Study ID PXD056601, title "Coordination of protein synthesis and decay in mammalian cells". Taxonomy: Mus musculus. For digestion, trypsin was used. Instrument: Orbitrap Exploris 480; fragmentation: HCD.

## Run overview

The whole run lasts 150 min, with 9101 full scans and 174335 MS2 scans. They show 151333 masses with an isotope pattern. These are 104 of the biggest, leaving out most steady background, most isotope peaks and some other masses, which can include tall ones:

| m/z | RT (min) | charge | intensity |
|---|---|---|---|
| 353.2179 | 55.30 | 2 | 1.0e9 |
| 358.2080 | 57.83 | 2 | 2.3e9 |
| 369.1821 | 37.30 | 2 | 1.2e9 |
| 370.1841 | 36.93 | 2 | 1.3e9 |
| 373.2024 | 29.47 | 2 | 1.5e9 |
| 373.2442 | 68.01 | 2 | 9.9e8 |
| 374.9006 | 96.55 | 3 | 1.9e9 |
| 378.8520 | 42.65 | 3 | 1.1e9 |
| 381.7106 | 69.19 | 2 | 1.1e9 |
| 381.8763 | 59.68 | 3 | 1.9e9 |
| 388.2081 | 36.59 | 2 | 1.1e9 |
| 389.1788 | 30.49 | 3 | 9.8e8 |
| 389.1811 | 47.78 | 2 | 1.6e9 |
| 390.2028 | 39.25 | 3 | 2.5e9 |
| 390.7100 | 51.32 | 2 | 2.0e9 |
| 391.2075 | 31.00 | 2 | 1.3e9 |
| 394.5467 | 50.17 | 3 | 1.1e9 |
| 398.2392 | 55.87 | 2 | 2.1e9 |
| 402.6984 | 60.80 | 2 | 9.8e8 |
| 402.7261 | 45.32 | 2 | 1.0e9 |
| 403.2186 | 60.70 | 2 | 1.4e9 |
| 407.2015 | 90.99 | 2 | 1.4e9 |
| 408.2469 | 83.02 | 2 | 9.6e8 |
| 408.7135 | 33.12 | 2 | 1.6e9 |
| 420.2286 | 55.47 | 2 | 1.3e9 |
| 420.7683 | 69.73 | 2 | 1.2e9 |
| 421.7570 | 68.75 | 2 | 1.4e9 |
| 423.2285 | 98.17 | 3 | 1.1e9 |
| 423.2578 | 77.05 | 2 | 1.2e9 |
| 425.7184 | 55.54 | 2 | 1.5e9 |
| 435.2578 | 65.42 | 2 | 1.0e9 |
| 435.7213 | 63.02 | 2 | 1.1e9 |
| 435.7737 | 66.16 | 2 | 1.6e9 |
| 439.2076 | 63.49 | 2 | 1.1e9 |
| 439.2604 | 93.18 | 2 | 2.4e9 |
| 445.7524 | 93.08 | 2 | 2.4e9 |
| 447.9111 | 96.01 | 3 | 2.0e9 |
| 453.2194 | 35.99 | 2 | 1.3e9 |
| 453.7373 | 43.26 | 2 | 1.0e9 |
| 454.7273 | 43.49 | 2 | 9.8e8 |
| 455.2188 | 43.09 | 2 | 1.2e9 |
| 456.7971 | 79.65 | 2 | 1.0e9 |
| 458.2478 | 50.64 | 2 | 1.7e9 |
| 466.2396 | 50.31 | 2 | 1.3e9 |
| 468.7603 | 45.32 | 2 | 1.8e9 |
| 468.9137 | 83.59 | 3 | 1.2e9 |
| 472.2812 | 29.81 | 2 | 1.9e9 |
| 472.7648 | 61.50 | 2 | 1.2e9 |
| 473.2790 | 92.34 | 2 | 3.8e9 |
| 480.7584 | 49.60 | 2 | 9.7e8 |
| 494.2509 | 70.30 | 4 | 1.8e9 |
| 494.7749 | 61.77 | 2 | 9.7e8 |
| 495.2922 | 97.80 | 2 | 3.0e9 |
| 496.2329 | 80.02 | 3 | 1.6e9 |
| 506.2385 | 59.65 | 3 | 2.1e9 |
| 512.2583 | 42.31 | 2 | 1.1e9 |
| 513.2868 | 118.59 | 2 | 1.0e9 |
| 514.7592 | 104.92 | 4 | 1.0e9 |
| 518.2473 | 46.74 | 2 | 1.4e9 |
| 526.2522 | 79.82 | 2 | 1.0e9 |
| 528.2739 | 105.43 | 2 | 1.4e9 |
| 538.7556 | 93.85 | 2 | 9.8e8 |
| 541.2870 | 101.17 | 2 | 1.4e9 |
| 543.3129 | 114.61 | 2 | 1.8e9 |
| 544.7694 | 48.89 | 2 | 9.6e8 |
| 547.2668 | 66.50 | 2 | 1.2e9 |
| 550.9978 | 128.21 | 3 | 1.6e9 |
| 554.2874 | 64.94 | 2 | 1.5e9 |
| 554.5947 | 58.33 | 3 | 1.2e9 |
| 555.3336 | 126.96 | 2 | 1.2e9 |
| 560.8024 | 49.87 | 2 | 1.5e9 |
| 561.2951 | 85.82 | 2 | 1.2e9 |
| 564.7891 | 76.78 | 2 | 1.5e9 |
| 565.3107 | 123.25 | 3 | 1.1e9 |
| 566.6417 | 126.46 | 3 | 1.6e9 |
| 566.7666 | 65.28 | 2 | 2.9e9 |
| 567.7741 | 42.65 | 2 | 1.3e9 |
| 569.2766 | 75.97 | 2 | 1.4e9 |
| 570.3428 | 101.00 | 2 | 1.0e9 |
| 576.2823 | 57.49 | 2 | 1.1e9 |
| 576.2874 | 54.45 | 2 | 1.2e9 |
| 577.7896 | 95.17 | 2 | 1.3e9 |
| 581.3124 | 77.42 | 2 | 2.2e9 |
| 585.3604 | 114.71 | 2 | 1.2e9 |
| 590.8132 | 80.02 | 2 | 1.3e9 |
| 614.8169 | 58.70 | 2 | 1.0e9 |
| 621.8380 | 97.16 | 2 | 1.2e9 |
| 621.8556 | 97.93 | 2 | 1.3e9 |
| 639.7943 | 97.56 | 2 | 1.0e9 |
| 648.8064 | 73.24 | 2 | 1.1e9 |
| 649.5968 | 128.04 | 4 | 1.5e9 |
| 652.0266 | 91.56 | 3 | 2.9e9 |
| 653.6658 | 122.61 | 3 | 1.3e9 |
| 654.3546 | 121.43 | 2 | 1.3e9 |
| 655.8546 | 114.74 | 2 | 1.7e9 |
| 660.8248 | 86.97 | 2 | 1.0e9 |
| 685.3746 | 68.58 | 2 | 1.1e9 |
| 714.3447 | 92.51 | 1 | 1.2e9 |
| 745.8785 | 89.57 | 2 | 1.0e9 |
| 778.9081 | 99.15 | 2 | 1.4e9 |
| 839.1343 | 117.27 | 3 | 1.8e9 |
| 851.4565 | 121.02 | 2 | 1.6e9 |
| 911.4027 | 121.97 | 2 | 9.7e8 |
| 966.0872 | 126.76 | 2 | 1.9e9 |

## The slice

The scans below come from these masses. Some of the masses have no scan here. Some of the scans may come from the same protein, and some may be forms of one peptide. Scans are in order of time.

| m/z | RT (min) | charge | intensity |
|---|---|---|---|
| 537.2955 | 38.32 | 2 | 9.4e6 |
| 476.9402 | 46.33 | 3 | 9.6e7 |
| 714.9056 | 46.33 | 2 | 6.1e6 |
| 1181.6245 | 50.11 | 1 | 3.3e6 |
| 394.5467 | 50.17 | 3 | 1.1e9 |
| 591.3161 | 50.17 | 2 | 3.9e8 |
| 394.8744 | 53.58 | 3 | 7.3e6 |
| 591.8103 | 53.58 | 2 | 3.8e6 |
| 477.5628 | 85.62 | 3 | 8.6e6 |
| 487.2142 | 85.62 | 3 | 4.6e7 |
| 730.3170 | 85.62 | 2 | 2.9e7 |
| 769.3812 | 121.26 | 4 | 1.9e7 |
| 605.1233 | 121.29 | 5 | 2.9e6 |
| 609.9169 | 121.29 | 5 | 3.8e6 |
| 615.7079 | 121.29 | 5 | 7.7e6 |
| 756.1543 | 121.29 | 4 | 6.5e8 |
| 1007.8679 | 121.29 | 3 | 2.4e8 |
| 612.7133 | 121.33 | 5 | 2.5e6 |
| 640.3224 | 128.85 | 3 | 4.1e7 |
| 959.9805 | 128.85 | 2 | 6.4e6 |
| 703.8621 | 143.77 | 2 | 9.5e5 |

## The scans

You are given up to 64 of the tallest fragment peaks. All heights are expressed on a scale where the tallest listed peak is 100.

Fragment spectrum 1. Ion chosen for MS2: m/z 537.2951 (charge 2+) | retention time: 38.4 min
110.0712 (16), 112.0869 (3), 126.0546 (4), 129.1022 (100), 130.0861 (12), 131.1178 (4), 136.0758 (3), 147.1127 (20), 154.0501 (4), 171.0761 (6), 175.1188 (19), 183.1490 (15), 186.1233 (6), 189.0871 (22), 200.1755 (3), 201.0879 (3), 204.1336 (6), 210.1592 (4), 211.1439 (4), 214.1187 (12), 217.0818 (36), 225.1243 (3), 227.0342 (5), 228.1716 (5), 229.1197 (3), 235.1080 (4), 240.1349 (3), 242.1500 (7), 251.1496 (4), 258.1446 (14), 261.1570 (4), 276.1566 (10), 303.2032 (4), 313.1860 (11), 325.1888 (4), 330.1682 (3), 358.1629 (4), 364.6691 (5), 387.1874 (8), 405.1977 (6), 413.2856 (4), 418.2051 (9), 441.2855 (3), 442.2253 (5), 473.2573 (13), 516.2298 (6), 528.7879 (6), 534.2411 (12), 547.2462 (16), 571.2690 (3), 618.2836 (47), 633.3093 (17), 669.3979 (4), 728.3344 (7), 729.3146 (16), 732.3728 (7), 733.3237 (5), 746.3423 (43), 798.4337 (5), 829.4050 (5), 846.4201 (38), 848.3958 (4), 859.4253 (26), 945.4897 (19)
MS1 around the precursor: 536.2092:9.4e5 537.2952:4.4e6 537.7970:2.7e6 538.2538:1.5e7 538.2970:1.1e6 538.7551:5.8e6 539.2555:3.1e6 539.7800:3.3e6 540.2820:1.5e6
Assignment: KVNVVEQ(deam)EK (confidence 0.99)
Labelled peaks:
m/z 129.1022: y1-H2O
m/z 130.0861: y1-NH3
m/z 147.1127: y1
m/z 200.1755: a2
m/z 210.1592: b2-H2O
m/z 211.1439: b2-NH3
m/z 228.1716: b2
m/z 258.1446: y2-H2O
m/z 276.1566: y2
m/z 313.1860: VNV internal
m/z 325.1888: b3-NH3
m/z 358.1629: VEQ(deam) internal
m/z 387.1874: y3-H2O
m/z 405.1977: y3
m/z 413.2856: a4
m/z 441.2855: b4
m/z 473.2573: y8++
m/z 516.2298: y4-H2O
m/z 528.7879: p-NH3++
m/z 534.2411: y4
m/z 633.3093: y5
m/z 669.3979: b6
m/z 732.3728: y6
m/z 798.4337: b7
m/z 829.4050: y7-NH3
m/z 846.4201: y7
m/z 945.4897: y8

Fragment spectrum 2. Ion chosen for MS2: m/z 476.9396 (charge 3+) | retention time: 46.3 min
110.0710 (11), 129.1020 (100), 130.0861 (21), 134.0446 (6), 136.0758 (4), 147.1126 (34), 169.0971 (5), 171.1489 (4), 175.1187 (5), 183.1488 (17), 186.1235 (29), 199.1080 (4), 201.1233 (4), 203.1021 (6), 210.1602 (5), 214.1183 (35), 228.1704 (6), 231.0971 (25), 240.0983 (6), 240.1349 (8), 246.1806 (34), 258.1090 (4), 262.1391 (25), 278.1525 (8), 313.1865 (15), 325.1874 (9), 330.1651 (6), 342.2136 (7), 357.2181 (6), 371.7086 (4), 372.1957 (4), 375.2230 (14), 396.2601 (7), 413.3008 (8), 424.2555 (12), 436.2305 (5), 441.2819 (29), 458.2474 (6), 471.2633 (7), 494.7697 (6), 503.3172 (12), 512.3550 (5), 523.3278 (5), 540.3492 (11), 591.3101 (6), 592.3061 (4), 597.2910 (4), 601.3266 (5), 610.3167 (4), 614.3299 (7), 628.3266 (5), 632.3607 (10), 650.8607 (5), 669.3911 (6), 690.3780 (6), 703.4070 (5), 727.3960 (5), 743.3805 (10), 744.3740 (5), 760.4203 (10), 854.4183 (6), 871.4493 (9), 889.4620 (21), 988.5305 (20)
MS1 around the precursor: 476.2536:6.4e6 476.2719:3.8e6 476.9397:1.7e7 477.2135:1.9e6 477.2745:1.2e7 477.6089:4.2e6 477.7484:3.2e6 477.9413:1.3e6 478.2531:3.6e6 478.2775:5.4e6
Against scan 1, the neutral mass is about 355.22 Da heavier. The peaks in common include that scan's b2, b4, b6 and y1. Shifted by that mass, divided by the ion's charge: scan 1's y3 to 760.4203 (y6 here), y4 to 889.4620 (y7 here), y5 to 988.5305 (y8 here), y8++ to 650.8607 (y11++ here).
Assignment: KVNVVEQEKIDK (confidence 0.99)
Labelled peaks:
m/z 129.1020: y1-H2O
m/z 130.0861: y1-NH3
m/z 147.1126: y1
m/z 186.1235: VN-CO internal
m/z 210.1602: b2-H2O
m/z 214.1183: VN internal
m/z 228.1704: b2
m/z 240.0983: EQ-H2O internal
m/z 258.1090: EQ internal
m/z 262.1391: y2
m/z 313.1865: VNV internal
m/z 325.1874: b3-NH3
m/z 342.2136: b3
m/z 371.7086: y6-H2O++
m/z 372.1957: y6-NH3++
m/z 375.2230: y3
m/z 424.2555: b4-NH3
m/z 436.2305: y7-H2O++
m/z 441.2819: b4
m/z 471.2633: p-NH3+++
m/z 494.7697: y8++
m/z 503.3172: y4
m/z 512.3550: a5
m/z 523.3278: b5-NH3
m/z 540.3492: b5
m/z 601.3266: y10++
m/z 632.3607: y5
m/z 650.8607: y11++
m/z 669.3911: b6
m/z 760.4203: y6
m/z 871.4493: y7-H2O
m/z 889.4620: y7
m/z 988.5305: y8

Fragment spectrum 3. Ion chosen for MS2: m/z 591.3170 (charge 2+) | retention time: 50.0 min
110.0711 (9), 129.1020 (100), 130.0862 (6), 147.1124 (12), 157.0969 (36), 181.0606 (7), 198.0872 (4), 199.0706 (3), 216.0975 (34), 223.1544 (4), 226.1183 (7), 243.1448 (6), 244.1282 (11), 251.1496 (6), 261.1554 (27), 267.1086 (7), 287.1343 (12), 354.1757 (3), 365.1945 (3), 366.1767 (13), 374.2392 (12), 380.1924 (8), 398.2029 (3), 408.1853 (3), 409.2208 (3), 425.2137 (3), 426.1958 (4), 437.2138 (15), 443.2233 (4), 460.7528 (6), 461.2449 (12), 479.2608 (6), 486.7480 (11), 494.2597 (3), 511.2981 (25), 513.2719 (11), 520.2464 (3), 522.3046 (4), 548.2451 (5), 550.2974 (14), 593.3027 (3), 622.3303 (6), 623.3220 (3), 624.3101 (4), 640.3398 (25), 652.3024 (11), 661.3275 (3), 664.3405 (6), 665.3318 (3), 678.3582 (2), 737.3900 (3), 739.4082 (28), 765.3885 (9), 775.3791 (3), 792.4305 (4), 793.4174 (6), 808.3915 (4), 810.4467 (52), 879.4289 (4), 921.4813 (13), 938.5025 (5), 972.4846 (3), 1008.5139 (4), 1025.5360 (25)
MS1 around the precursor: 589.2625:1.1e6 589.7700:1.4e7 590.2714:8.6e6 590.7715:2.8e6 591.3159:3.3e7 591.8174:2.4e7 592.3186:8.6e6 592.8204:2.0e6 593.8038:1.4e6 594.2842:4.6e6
Assignment: GVSQAVEHINK (confidence 0.99)
Labelled peaks:
m/z 110.0711: Imm-H
m/z 129.1020: a2
m/z 130.0862: y1-NH3
m/z 147.1124: y1
m/z 157.0969: b2
m/z 198.0872: SQ-H2O internal
m/z 216.0975: SQ internal
m/z 223.1544: HI-CO internal
m/z 226.1183: b3-H2O
m/z 243.1448: y2-H2O
m/z 244.1282: b3
m/z 251.1496: HI internal
m/z 261.1554: y2
m/z 267.1086: EH internal
m/z 287.1343: SQA internal
m/z 354.1757: b4-H2O
m/z 365.1945: HIN internal
m/z 366.1767: VEH internal
m/z 374.2392: y3
m/z 380.1924: EHI internal
m/z 425.2137: b5-H2O
m/z 426.1958: b5-NH3
m/z 437.2138: AVEH internal
m/z 443.2233: b5
m/z 460.7528: y8-H2O++
m/z 461.2449: b9++
m/z 479.2608: VEHI internal
m/z 511.2981: y4
m/z 513.2719: y9++
m/z 622.3303: y5-H2O
m/z 640.3398: y5
m/z 739.4082: y6
m/z 792.4305: y7-H2O
m/z 793.4174: y7-NH3
m/z 808.3915: b8
m/z 810.4467: y7
m/z 921.4813: b9
m/z 938.5025: y8
m/z 1008.5139: y9-NH3
m/z 1025.5360: y9

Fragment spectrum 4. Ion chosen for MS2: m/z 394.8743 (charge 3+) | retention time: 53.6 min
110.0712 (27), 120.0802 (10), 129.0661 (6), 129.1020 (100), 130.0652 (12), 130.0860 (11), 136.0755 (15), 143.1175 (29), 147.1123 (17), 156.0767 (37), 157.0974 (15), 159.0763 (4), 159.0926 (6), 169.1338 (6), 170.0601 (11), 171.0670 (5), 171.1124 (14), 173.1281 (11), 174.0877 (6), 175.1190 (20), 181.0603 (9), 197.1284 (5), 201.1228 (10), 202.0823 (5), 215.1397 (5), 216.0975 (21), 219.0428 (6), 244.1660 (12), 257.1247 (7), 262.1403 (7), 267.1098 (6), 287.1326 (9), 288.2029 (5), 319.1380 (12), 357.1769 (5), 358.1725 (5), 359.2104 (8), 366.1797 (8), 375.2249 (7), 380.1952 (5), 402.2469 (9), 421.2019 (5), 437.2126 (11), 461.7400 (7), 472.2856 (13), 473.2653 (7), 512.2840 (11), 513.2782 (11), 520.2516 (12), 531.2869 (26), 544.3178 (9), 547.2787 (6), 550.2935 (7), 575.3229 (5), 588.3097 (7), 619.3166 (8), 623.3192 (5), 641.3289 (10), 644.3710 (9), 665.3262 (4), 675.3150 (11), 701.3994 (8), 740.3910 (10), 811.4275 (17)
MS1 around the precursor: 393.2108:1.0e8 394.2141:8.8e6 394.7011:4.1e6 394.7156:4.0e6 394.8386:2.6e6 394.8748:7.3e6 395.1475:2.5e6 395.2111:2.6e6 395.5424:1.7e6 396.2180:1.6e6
Compared with scan 3, this peptide measures about 0.98 Da heavier. Recurring here: scan 3's b2 and y1. Shifted by that mass: that scan's y2 to 262.1403, y3 to 375.2249, y4 to 512.2840, y5 to 641.3289, y6 to 740.3910.
Assignment: GVSQAVEHIN(deam)K (confidence 0.99)
Labelled peaks:
m/z 110.0712: Imm-H
m/z 129.1020: a2
m/z 130.0860: y1-NH3
m/z 147.1123: y1
m/z 157.0974: b2
m/z 262.1403: y2
m/z 366.1797: VEH internal
m/z 375.2249: y3
m/z 380.1952: EHI internal
m/z 437.2126: AVEH internal
m/z 461.7400: y8-NH3++
m/z 512.2840: y4
m/z 623.3192: y5-H2O
m/z 641.3289: y5
m/z 740.3910: y6
m/z 811.4275: y7

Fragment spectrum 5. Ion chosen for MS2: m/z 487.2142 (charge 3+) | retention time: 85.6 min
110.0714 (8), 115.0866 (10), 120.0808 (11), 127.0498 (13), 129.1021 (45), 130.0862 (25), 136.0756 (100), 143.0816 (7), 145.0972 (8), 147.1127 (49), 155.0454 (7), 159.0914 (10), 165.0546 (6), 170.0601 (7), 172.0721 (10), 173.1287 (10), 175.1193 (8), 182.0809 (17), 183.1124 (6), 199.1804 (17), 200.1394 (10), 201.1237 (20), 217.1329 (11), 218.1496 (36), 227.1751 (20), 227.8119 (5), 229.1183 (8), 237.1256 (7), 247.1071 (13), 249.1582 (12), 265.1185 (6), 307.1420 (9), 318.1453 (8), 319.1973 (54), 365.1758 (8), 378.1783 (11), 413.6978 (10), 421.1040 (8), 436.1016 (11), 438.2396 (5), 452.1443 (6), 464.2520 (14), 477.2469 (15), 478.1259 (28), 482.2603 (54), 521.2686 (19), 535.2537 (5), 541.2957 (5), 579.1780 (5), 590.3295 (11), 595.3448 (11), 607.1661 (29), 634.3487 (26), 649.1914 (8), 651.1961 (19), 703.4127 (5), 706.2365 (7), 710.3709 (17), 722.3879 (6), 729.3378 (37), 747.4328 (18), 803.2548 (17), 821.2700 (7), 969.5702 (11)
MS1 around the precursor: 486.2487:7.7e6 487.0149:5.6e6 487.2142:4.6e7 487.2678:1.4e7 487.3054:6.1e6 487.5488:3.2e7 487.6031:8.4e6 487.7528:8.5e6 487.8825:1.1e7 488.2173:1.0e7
Assignment: GNPTVEVDLYTAK and an iron(III) ion in place of three protons (+52.911 Da), position not fixed by the fragments (confidence 0.90)
Labelled peaks:
m/z 129.1021: y1-H2O
m/z 130.0862: y1-NH3
m/z 136.0756: Imm-Y
m/z 147.1127: y1
m/z 155.0454: b2-NH3
m/z 172.0721: b2
m/z 200.1394: y2-H2O
m/z 201.1237: y2-NH3
m/z 218.1496: y2
m/z 229.1183: DL internal
m/z 247.1071: YT-H2O internal
m/z 265.1185: YT internal
m/z 319.1973: y3
m/z 464.2520: y4-H2O
m/z 482.2603: y4
m/z 595.3448: y5
m/z 651.1961: b6
m/z 710.3709: y6

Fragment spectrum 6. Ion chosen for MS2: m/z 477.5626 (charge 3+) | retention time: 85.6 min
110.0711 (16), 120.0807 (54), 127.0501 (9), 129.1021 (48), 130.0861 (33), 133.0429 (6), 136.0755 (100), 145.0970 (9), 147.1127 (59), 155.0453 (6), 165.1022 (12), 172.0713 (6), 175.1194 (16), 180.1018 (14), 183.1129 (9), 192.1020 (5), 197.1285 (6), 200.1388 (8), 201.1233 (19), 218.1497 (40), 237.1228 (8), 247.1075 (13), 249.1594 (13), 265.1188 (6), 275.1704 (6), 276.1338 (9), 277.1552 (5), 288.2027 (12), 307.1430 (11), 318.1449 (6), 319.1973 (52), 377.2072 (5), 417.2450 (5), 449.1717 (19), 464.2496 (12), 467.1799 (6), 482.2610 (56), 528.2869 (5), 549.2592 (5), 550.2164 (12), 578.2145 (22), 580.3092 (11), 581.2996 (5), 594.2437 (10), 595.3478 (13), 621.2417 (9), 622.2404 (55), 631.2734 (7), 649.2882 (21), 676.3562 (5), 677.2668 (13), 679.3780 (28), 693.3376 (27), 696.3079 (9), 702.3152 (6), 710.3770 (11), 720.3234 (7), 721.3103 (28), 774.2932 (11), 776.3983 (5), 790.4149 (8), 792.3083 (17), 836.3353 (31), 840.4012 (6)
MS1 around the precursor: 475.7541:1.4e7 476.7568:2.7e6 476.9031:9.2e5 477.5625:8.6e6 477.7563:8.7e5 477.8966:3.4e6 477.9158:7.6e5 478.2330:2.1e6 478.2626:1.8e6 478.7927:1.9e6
Relative to scan 5, the neutral mass is about 28.95 Da lighter. Recurring here: that scan's b2, y1, y2, y3, y4, y5 and y6. Shifted by that mass: scan 5's b6 to 622.2404.
Assignment: GNPTVEVDLYTAK and an aluminium ion in place of three protons (+23.958 Da), position not fixed by the fragments (confidence 0.90)
Labelled peaks:
m/z 129.1021: y1-H2O
m/z 130.0861: y1-NH3
m/z 136.0755: Imm-Y
m/z 147.1127: y1
m/z 155.0453: b2-NH3
m/z 172.0713: b2
m/z 200.1388: y2-H2O
m/z 201.1233: y2-NH3
m/z 218.1497: y2
m/z 237.1228: YT-CO internal
m/z 247.1075: YT-H2O internal
m/z 249.1594: LY-CO internal
m/z 265.1188: YT internal
m/z 277.1552: LY internal
m/z 319.1973: y3
m/z 464.2496: y4-H2O
m/z 482.2610: y4
m/z 594.2437: a6
m/z 595.3478: y5
m/z 622.2404: b6
m/z 710.3770: y6
m/z 721.3103: b7
m/z 836.3353: b8

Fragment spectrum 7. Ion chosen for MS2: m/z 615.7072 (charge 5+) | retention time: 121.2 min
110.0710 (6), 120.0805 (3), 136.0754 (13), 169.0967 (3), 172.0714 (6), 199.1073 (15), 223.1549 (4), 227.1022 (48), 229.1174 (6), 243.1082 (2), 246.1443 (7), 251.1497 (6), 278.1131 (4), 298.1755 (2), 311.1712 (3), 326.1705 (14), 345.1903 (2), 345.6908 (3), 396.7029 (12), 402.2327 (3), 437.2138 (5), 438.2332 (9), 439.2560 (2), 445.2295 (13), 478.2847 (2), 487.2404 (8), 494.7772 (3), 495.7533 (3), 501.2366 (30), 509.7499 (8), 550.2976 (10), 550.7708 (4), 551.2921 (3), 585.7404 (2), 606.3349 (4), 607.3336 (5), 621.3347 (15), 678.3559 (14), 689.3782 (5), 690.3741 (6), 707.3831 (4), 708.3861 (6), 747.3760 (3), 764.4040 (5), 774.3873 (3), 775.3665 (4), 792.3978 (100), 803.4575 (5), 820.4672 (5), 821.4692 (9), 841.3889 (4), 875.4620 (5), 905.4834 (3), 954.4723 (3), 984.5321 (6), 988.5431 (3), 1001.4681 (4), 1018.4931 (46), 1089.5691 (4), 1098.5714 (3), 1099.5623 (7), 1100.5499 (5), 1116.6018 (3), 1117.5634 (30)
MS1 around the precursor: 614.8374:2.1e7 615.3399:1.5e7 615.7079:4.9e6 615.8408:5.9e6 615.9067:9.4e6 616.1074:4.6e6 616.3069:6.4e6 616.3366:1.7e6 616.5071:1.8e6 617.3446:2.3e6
Assignment: unassigned

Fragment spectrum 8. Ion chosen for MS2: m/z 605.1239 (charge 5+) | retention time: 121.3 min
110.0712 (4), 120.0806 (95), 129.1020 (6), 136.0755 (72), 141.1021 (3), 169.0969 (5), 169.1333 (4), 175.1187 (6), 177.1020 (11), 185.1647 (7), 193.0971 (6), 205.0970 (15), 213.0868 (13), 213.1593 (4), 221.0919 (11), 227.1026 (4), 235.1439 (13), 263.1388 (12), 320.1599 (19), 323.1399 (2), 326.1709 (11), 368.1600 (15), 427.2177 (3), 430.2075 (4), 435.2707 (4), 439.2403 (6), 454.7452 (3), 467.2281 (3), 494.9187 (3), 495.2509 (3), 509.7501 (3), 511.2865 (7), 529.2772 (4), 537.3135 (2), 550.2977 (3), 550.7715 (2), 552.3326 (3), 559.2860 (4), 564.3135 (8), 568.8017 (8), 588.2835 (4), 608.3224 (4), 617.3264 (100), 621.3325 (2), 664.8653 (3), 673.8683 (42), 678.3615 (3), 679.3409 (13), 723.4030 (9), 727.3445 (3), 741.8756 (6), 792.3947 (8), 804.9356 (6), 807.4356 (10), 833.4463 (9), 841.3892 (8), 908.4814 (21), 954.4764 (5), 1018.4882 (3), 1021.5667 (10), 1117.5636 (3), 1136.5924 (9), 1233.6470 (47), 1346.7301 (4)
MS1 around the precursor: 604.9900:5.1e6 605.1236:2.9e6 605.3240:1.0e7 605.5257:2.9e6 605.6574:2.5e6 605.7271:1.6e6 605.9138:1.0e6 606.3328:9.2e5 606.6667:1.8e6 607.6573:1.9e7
Assignment: HIADLAGNPEVILPVPAFNVINGGSHAGNK (confidence 0.90)
Labelled peaks:
m/z 110.0712: Imm-H
m/z 120.0806: Imm-F
m/z 129.1020: y1-H2O
m/z 326.1709: PEV internal
m/z 430.2075: PAFN internal
m/z 494.9187: y15+++
m/z 495.2509: y15+++ M+1
m/z 509.7501: b10++
m/z 529.2772: PAFNV internal
m/z 550.2977: b5
m/z 550.7715: b11-NH3++
m/z 559.2860: b11++
m/z 621.3325: b6
m/z 678.3615: b7
m/z 727.3445: y8
m/z 741.8756: y15++
m/z 792.3947: b8
m/z 841.3892: y9
m/z 954.4764: y10
m/z 1018.4882: b10
m/z 1117.5636: b11

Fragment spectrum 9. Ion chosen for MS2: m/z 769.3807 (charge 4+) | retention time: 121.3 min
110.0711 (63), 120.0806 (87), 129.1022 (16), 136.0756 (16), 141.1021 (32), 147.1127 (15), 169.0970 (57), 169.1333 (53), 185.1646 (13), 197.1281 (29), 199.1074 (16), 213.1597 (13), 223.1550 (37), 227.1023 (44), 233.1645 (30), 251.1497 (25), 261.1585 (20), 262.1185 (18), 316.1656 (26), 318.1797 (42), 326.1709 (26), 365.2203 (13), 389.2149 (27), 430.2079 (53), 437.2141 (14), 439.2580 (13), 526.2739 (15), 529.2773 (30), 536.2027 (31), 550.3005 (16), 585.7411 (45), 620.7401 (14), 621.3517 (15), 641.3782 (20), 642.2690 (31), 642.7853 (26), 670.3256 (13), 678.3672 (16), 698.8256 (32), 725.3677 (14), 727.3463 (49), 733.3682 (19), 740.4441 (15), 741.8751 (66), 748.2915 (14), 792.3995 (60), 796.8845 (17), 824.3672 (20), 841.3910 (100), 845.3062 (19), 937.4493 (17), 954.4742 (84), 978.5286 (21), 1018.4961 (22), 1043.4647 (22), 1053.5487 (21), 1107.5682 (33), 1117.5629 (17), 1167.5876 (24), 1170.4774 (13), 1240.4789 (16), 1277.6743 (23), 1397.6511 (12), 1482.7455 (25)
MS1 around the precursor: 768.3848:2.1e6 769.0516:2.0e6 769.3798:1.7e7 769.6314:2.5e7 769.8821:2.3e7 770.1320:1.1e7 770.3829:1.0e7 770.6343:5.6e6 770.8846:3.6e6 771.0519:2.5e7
Relative to scan 8, this peptide measures about 52.91 Da heavier. The peaks in common include scan 8's b5, b8, y8, y9, y10 and y15++. Moved by the same mass, divided by the ion's charge: that scan's b10++ to 536.2027, b11 to 1170.4774, b11++ to 585.7411.
Assignment: HIADLAGNPEVILPVPAFNVINGGSHAGNK plus an iron(III) ion in place of three protons (+52.911 Da), site not determined (confidence 0.90)
Labelled peaks:
m/z 110.0711: Imm-H
m/z 120.0806: Imm-F
m/z 129.1022: y1-H2O
m/z 141.1021: PA-CO internal
m/z 147.1127: y1
m/z 169.0970: PA internal
m/z 169.1333: PV-CO internal
m/z 185.1646: VI-CO internal
m/z 197.1281: PV internal
m/z 213.1597: VI internal
m/z 223.1550: a2
m/z 251.1497: b2
m/z 261.1585: y2
m/z 262.1185: FN internal
m/z 316.1656: PAF internal
m/z 318.1797: y3
m/z 365.2203: PVPA internal
m/z 389.2149: y4
m/z 430.2079: PAFN internal
m/z 437.2141: b4
m/z 526.2739: y5
m/z 529.2773: PAFNV internal
m/z 536.2027: b10++
m/z 550.3005: b5
m/z 585.7411: b11++
m/z 670.3256: y7
m/z 698.8256: b13++
m/z 727.3463: y8
m/z 733.3682: y15-NH3++
m/z 741.8751: y15++
m/z 792.3995: b8
m/z 796.8845: b15++
m/z 824.3672: y9-NH3
m/z 841.3910: y9
m/z 937.4493: y10-NH3
m/z 954.4742: y10
m/z 1053.5487: y11
m/z 1117.5629: b21++
m/z 1167.5876: y12
m/z 1170.4774: b11
m/z 1482.7455: y15

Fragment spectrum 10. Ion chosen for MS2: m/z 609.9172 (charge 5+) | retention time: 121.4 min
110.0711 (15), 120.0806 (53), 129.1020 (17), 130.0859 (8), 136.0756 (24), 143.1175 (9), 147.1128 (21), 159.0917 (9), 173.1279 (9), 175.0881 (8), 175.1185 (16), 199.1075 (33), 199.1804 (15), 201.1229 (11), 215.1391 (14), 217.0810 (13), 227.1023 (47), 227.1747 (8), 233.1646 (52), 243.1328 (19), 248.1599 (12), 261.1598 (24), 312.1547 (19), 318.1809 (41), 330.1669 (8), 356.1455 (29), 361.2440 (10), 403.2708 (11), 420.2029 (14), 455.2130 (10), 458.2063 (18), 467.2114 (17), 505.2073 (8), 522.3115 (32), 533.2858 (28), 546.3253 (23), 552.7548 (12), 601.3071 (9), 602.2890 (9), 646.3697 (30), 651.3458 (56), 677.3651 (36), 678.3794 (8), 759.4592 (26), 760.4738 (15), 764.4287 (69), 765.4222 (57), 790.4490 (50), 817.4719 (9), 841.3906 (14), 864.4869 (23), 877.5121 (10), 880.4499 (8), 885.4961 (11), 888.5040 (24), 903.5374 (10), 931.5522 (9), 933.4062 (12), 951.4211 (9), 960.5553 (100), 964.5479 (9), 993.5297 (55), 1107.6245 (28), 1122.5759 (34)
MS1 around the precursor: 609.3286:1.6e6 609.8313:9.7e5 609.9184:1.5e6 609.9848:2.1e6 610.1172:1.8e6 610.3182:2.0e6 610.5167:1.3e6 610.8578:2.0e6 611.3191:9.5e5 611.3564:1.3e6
Assignment: GNVSGPLGAVC(cam)HTGQDGDPRLPTSVLVLTK (confidence 0.25)
Labelled peaks:
m/z 110.0711: Imm-H
m/z 129.1020: y1-H2O
m/z 130.0859: y1-NH3
m/z 147.1128: y1
m/z 248.1599: y2
m/z 361.2440: y3

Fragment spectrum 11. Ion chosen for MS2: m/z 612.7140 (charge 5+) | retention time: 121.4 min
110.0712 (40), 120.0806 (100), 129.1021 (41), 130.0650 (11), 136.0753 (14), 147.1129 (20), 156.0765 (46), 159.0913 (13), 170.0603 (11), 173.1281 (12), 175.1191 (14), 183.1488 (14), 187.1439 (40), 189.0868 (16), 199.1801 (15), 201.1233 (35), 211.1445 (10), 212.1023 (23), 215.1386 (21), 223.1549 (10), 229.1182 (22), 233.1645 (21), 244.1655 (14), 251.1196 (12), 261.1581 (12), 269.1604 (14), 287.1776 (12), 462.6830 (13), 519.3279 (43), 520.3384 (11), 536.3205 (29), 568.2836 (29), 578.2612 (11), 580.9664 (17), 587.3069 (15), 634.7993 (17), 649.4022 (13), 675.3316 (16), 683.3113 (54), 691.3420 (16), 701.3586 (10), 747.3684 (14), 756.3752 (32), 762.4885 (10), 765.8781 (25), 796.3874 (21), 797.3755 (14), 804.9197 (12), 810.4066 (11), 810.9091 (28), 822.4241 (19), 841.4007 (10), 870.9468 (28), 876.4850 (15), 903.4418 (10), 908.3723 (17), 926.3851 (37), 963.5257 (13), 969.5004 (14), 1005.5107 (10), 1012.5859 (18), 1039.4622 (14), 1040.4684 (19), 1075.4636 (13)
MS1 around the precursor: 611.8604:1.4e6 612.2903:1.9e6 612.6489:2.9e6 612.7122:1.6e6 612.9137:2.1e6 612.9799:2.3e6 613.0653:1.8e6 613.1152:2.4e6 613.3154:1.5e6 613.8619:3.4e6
Assignment: unassigned

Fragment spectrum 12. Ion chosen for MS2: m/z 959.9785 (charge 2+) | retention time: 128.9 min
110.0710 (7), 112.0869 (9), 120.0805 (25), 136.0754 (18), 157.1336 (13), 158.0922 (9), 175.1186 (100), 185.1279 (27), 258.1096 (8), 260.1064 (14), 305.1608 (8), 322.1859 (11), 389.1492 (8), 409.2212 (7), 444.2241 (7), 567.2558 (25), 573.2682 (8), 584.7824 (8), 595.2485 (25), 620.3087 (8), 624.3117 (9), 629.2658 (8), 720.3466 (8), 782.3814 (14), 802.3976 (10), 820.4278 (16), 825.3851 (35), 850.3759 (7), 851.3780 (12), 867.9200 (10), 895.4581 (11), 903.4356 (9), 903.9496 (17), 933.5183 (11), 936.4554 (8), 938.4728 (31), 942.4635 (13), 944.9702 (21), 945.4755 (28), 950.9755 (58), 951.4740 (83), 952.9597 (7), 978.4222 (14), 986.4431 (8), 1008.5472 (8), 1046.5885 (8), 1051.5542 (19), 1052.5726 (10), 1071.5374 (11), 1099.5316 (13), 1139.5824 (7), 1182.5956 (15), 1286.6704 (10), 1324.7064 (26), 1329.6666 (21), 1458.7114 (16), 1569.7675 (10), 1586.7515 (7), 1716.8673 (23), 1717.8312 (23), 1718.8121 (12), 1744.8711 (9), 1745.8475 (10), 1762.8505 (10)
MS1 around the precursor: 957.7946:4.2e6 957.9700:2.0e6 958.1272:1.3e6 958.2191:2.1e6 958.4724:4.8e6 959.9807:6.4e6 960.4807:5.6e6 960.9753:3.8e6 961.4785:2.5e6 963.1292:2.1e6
Assignment: LAMQEFMILPVGASSFR and a sodium ion in place of a proton (+21.982 Da), position not fixed by the fragments (confidence 0.90)
Labelled peaks:
m/z 112.0869: Imm-R-NH3
m/z 120.0805: Imm-F
m/z 157.1336: a2
m/z 158.0922: y1-NH3
m/z 175.1186: y1
m/z 185.1279: b2
m/z 260.1064: MQ internal
m/z 305.1608: y2-NH3
m/z 322.1859: y2
m/z 409.2212: y3
m/z 444.2241: b4
m/z 567.2558: a5
m/z 595.2485: b5
m/z 624.3117: y6
m/z 802.3976: y14++
m/z 820.4278: y8
m/z 867.9200: y15++
m/z 903.4356: y16++
m/z 933.5183: y9
m/z 950.9755: p-H2O++
m/z 951.4740: p-NH3++
m/z 986.4431: b8
m/z 1046.5885: y10
m/z 1071.5374: a9
m/z 1099.5316: b9
m/z 1324.7064: y12
m/z 1458.7114: y13-NH3
m/z 1586.7515: y14-NH3

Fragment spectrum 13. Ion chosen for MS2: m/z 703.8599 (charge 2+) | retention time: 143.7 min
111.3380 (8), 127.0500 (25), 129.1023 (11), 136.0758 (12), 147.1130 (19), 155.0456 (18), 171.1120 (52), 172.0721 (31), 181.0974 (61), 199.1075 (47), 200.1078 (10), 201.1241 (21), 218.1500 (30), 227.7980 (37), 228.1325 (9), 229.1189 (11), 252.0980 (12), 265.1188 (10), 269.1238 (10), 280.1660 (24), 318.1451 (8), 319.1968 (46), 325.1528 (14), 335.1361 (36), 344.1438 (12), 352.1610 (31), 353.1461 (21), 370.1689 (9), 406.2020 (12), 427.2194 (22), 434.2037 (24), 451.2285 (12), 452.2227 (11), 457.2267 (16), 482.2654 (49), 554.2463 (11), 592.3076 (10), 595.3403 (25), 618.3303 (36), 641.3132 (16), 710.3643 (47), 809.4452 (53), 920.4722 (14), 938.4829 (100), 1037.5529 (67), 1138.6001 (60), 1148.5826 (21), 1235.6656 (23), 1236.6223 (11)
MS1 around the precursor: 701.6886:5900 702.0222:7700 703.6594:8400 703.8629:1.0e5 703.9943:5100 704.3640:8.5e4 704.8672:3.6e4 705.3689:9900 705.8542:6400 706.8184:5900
Relative to scan 6, the neutral mass is about 23.96 Da lighter. Recurring here: that scan's b2, y1, y2, y3, y4, y5 and y6.
Assignment: GNPTVEVDLYTAK (confidence 0.99)
Labelled peaks:
m/z 129.1023: y1-H2O
m/z 136.0758: Imm-Y
m/z 147.1130: y1
m/z 155.0456: b2-NH3
m/z 171.1120: PT-CO internal
m/z 172.0721: b2
m/z 181.0974: PT-H2O internal
m/z 199.1075: PT internal
m/z 201.1241: y2-NH3
m/z 218.1500: y2
m/z 229.1189: VE internal
m/z 252.0980: b3-NH3
m/z 265.1188: YT internal
m/z 269.1238: b3
m/z 319.1968: y3
m/z 344.1438: EVD internal
m/z 352.1610: b4-H2O
m/z 353.1461: b4-NH3
m/z 370.1689: b4
m/z 427.2194: PTVE internal
m/z 451.2285: b5-H2O
m/z 452.2227: b5-NH3
m/z 457.2267: EVDL internal
m/z 482.2654: y4
m/z 595.3403: y5
m/z 618.3303: y11++
m/z 641.3132: PTVEVD internal
m/z 710.3643: y6
m/z 809.4452: y7
m/z 920.4722: y8-H2O
m/z 938.4829: y8
m/z 1037.5529: y9
m/z 1138.6001: y10
m/z 1235.6656: y11

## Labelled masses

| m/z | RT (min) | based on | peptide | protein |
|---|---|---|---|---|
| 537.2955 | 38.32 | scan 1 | KVNVVEQ(deam)EK | Eno1 |
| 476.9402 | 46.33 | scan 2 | KVNVVEQEKIDK | Eno1 |
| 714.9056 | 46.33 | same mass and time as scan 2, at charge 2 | KVNVVEQEKIDK | Eno1 |
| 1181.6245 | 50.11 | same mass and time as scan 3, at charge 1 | GVSQAVEHINK | Eno1 |
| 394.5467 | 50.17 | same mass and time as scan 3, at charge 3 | GVSQAVEHINK | Eno1 |
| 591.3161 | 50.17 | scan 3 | GVSQAVEHINK | Eno1 |
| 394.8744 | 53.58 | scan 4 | GVSQAVEHIN(deam)K | Eno1 |
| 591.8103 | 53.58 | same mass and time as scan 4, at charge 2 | GVSQAVEHIN(deam)K | Eno1 |
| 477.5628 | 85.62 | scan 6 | GNPTVEVDLYTAK with an aluminium ion in place of three protons (+23.958 Da); the site is not settled | Eno1 (or a close relative) |
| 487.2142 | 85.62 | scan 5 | GNPTVEVDLYTAK, carrying an iron(III) ion in place of three protons (+52.911 Da) at an undetermined site | Eno1 (or a close relative) |
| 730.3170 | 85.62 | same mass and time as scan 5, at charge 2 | GNPTVEVDLYTAK + an iron(III) ion in place of three protons (+52.911 Da) (site open) | Eno1 (or a close relative) |
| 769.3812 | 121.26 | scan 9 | HIADLAGNPEVILPVPAFNVINGGSHAGNK with an iron(III) ion in place of three protons (+52.911 Da) (unlocalised) | Eno1 |
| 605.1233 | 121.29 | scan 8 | HIADLAGNPEVILPVPAFNVINGGSHAGNK | Eno1 |
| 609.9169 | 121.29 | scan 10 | GNVSGPLGAVC(cam)HTGQDGDPRLPTSVLVLTK (only a guess) | - |
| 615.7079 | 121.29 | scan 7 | unassigned | - |
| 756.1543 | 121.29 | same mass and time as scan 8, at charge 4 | HIADLAGNPEVILPVPAFNVINGGSHAGNK | Eno1 |
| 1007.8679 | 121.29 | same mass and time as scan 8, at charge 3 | HIADLAGNPEVILPVPAFNVINGGSHAGNK | Eno1 |
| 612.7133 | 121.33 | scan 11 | unassigned | - |
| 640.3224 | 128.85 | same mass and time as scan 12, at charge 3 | LAMQEFMILPVGASSFR plus a sodium ion in place of a proton (+21.982 Da), site not determined | Eno1 |
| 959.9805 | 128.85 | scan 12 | LAMQEFMILPVGASSFR with a sodium ion in place of a proton (+21.982 Da); the site is not settled | Eno1 |
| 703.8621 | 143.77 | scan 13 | GNPTVEVDLYTAK | Eno1 (or a close relative) |

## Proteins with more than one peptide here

- Scans 1, 2, 3, 4, 5, 6, 8, 9, 12 and 13: 6 peptides of Alpha-enolase (Eno1, P17182). These scans cover residues 16-28, 61-71, 81-92 and 133-179 of its 434 residues. 1 of the peptides could also come from a close relative.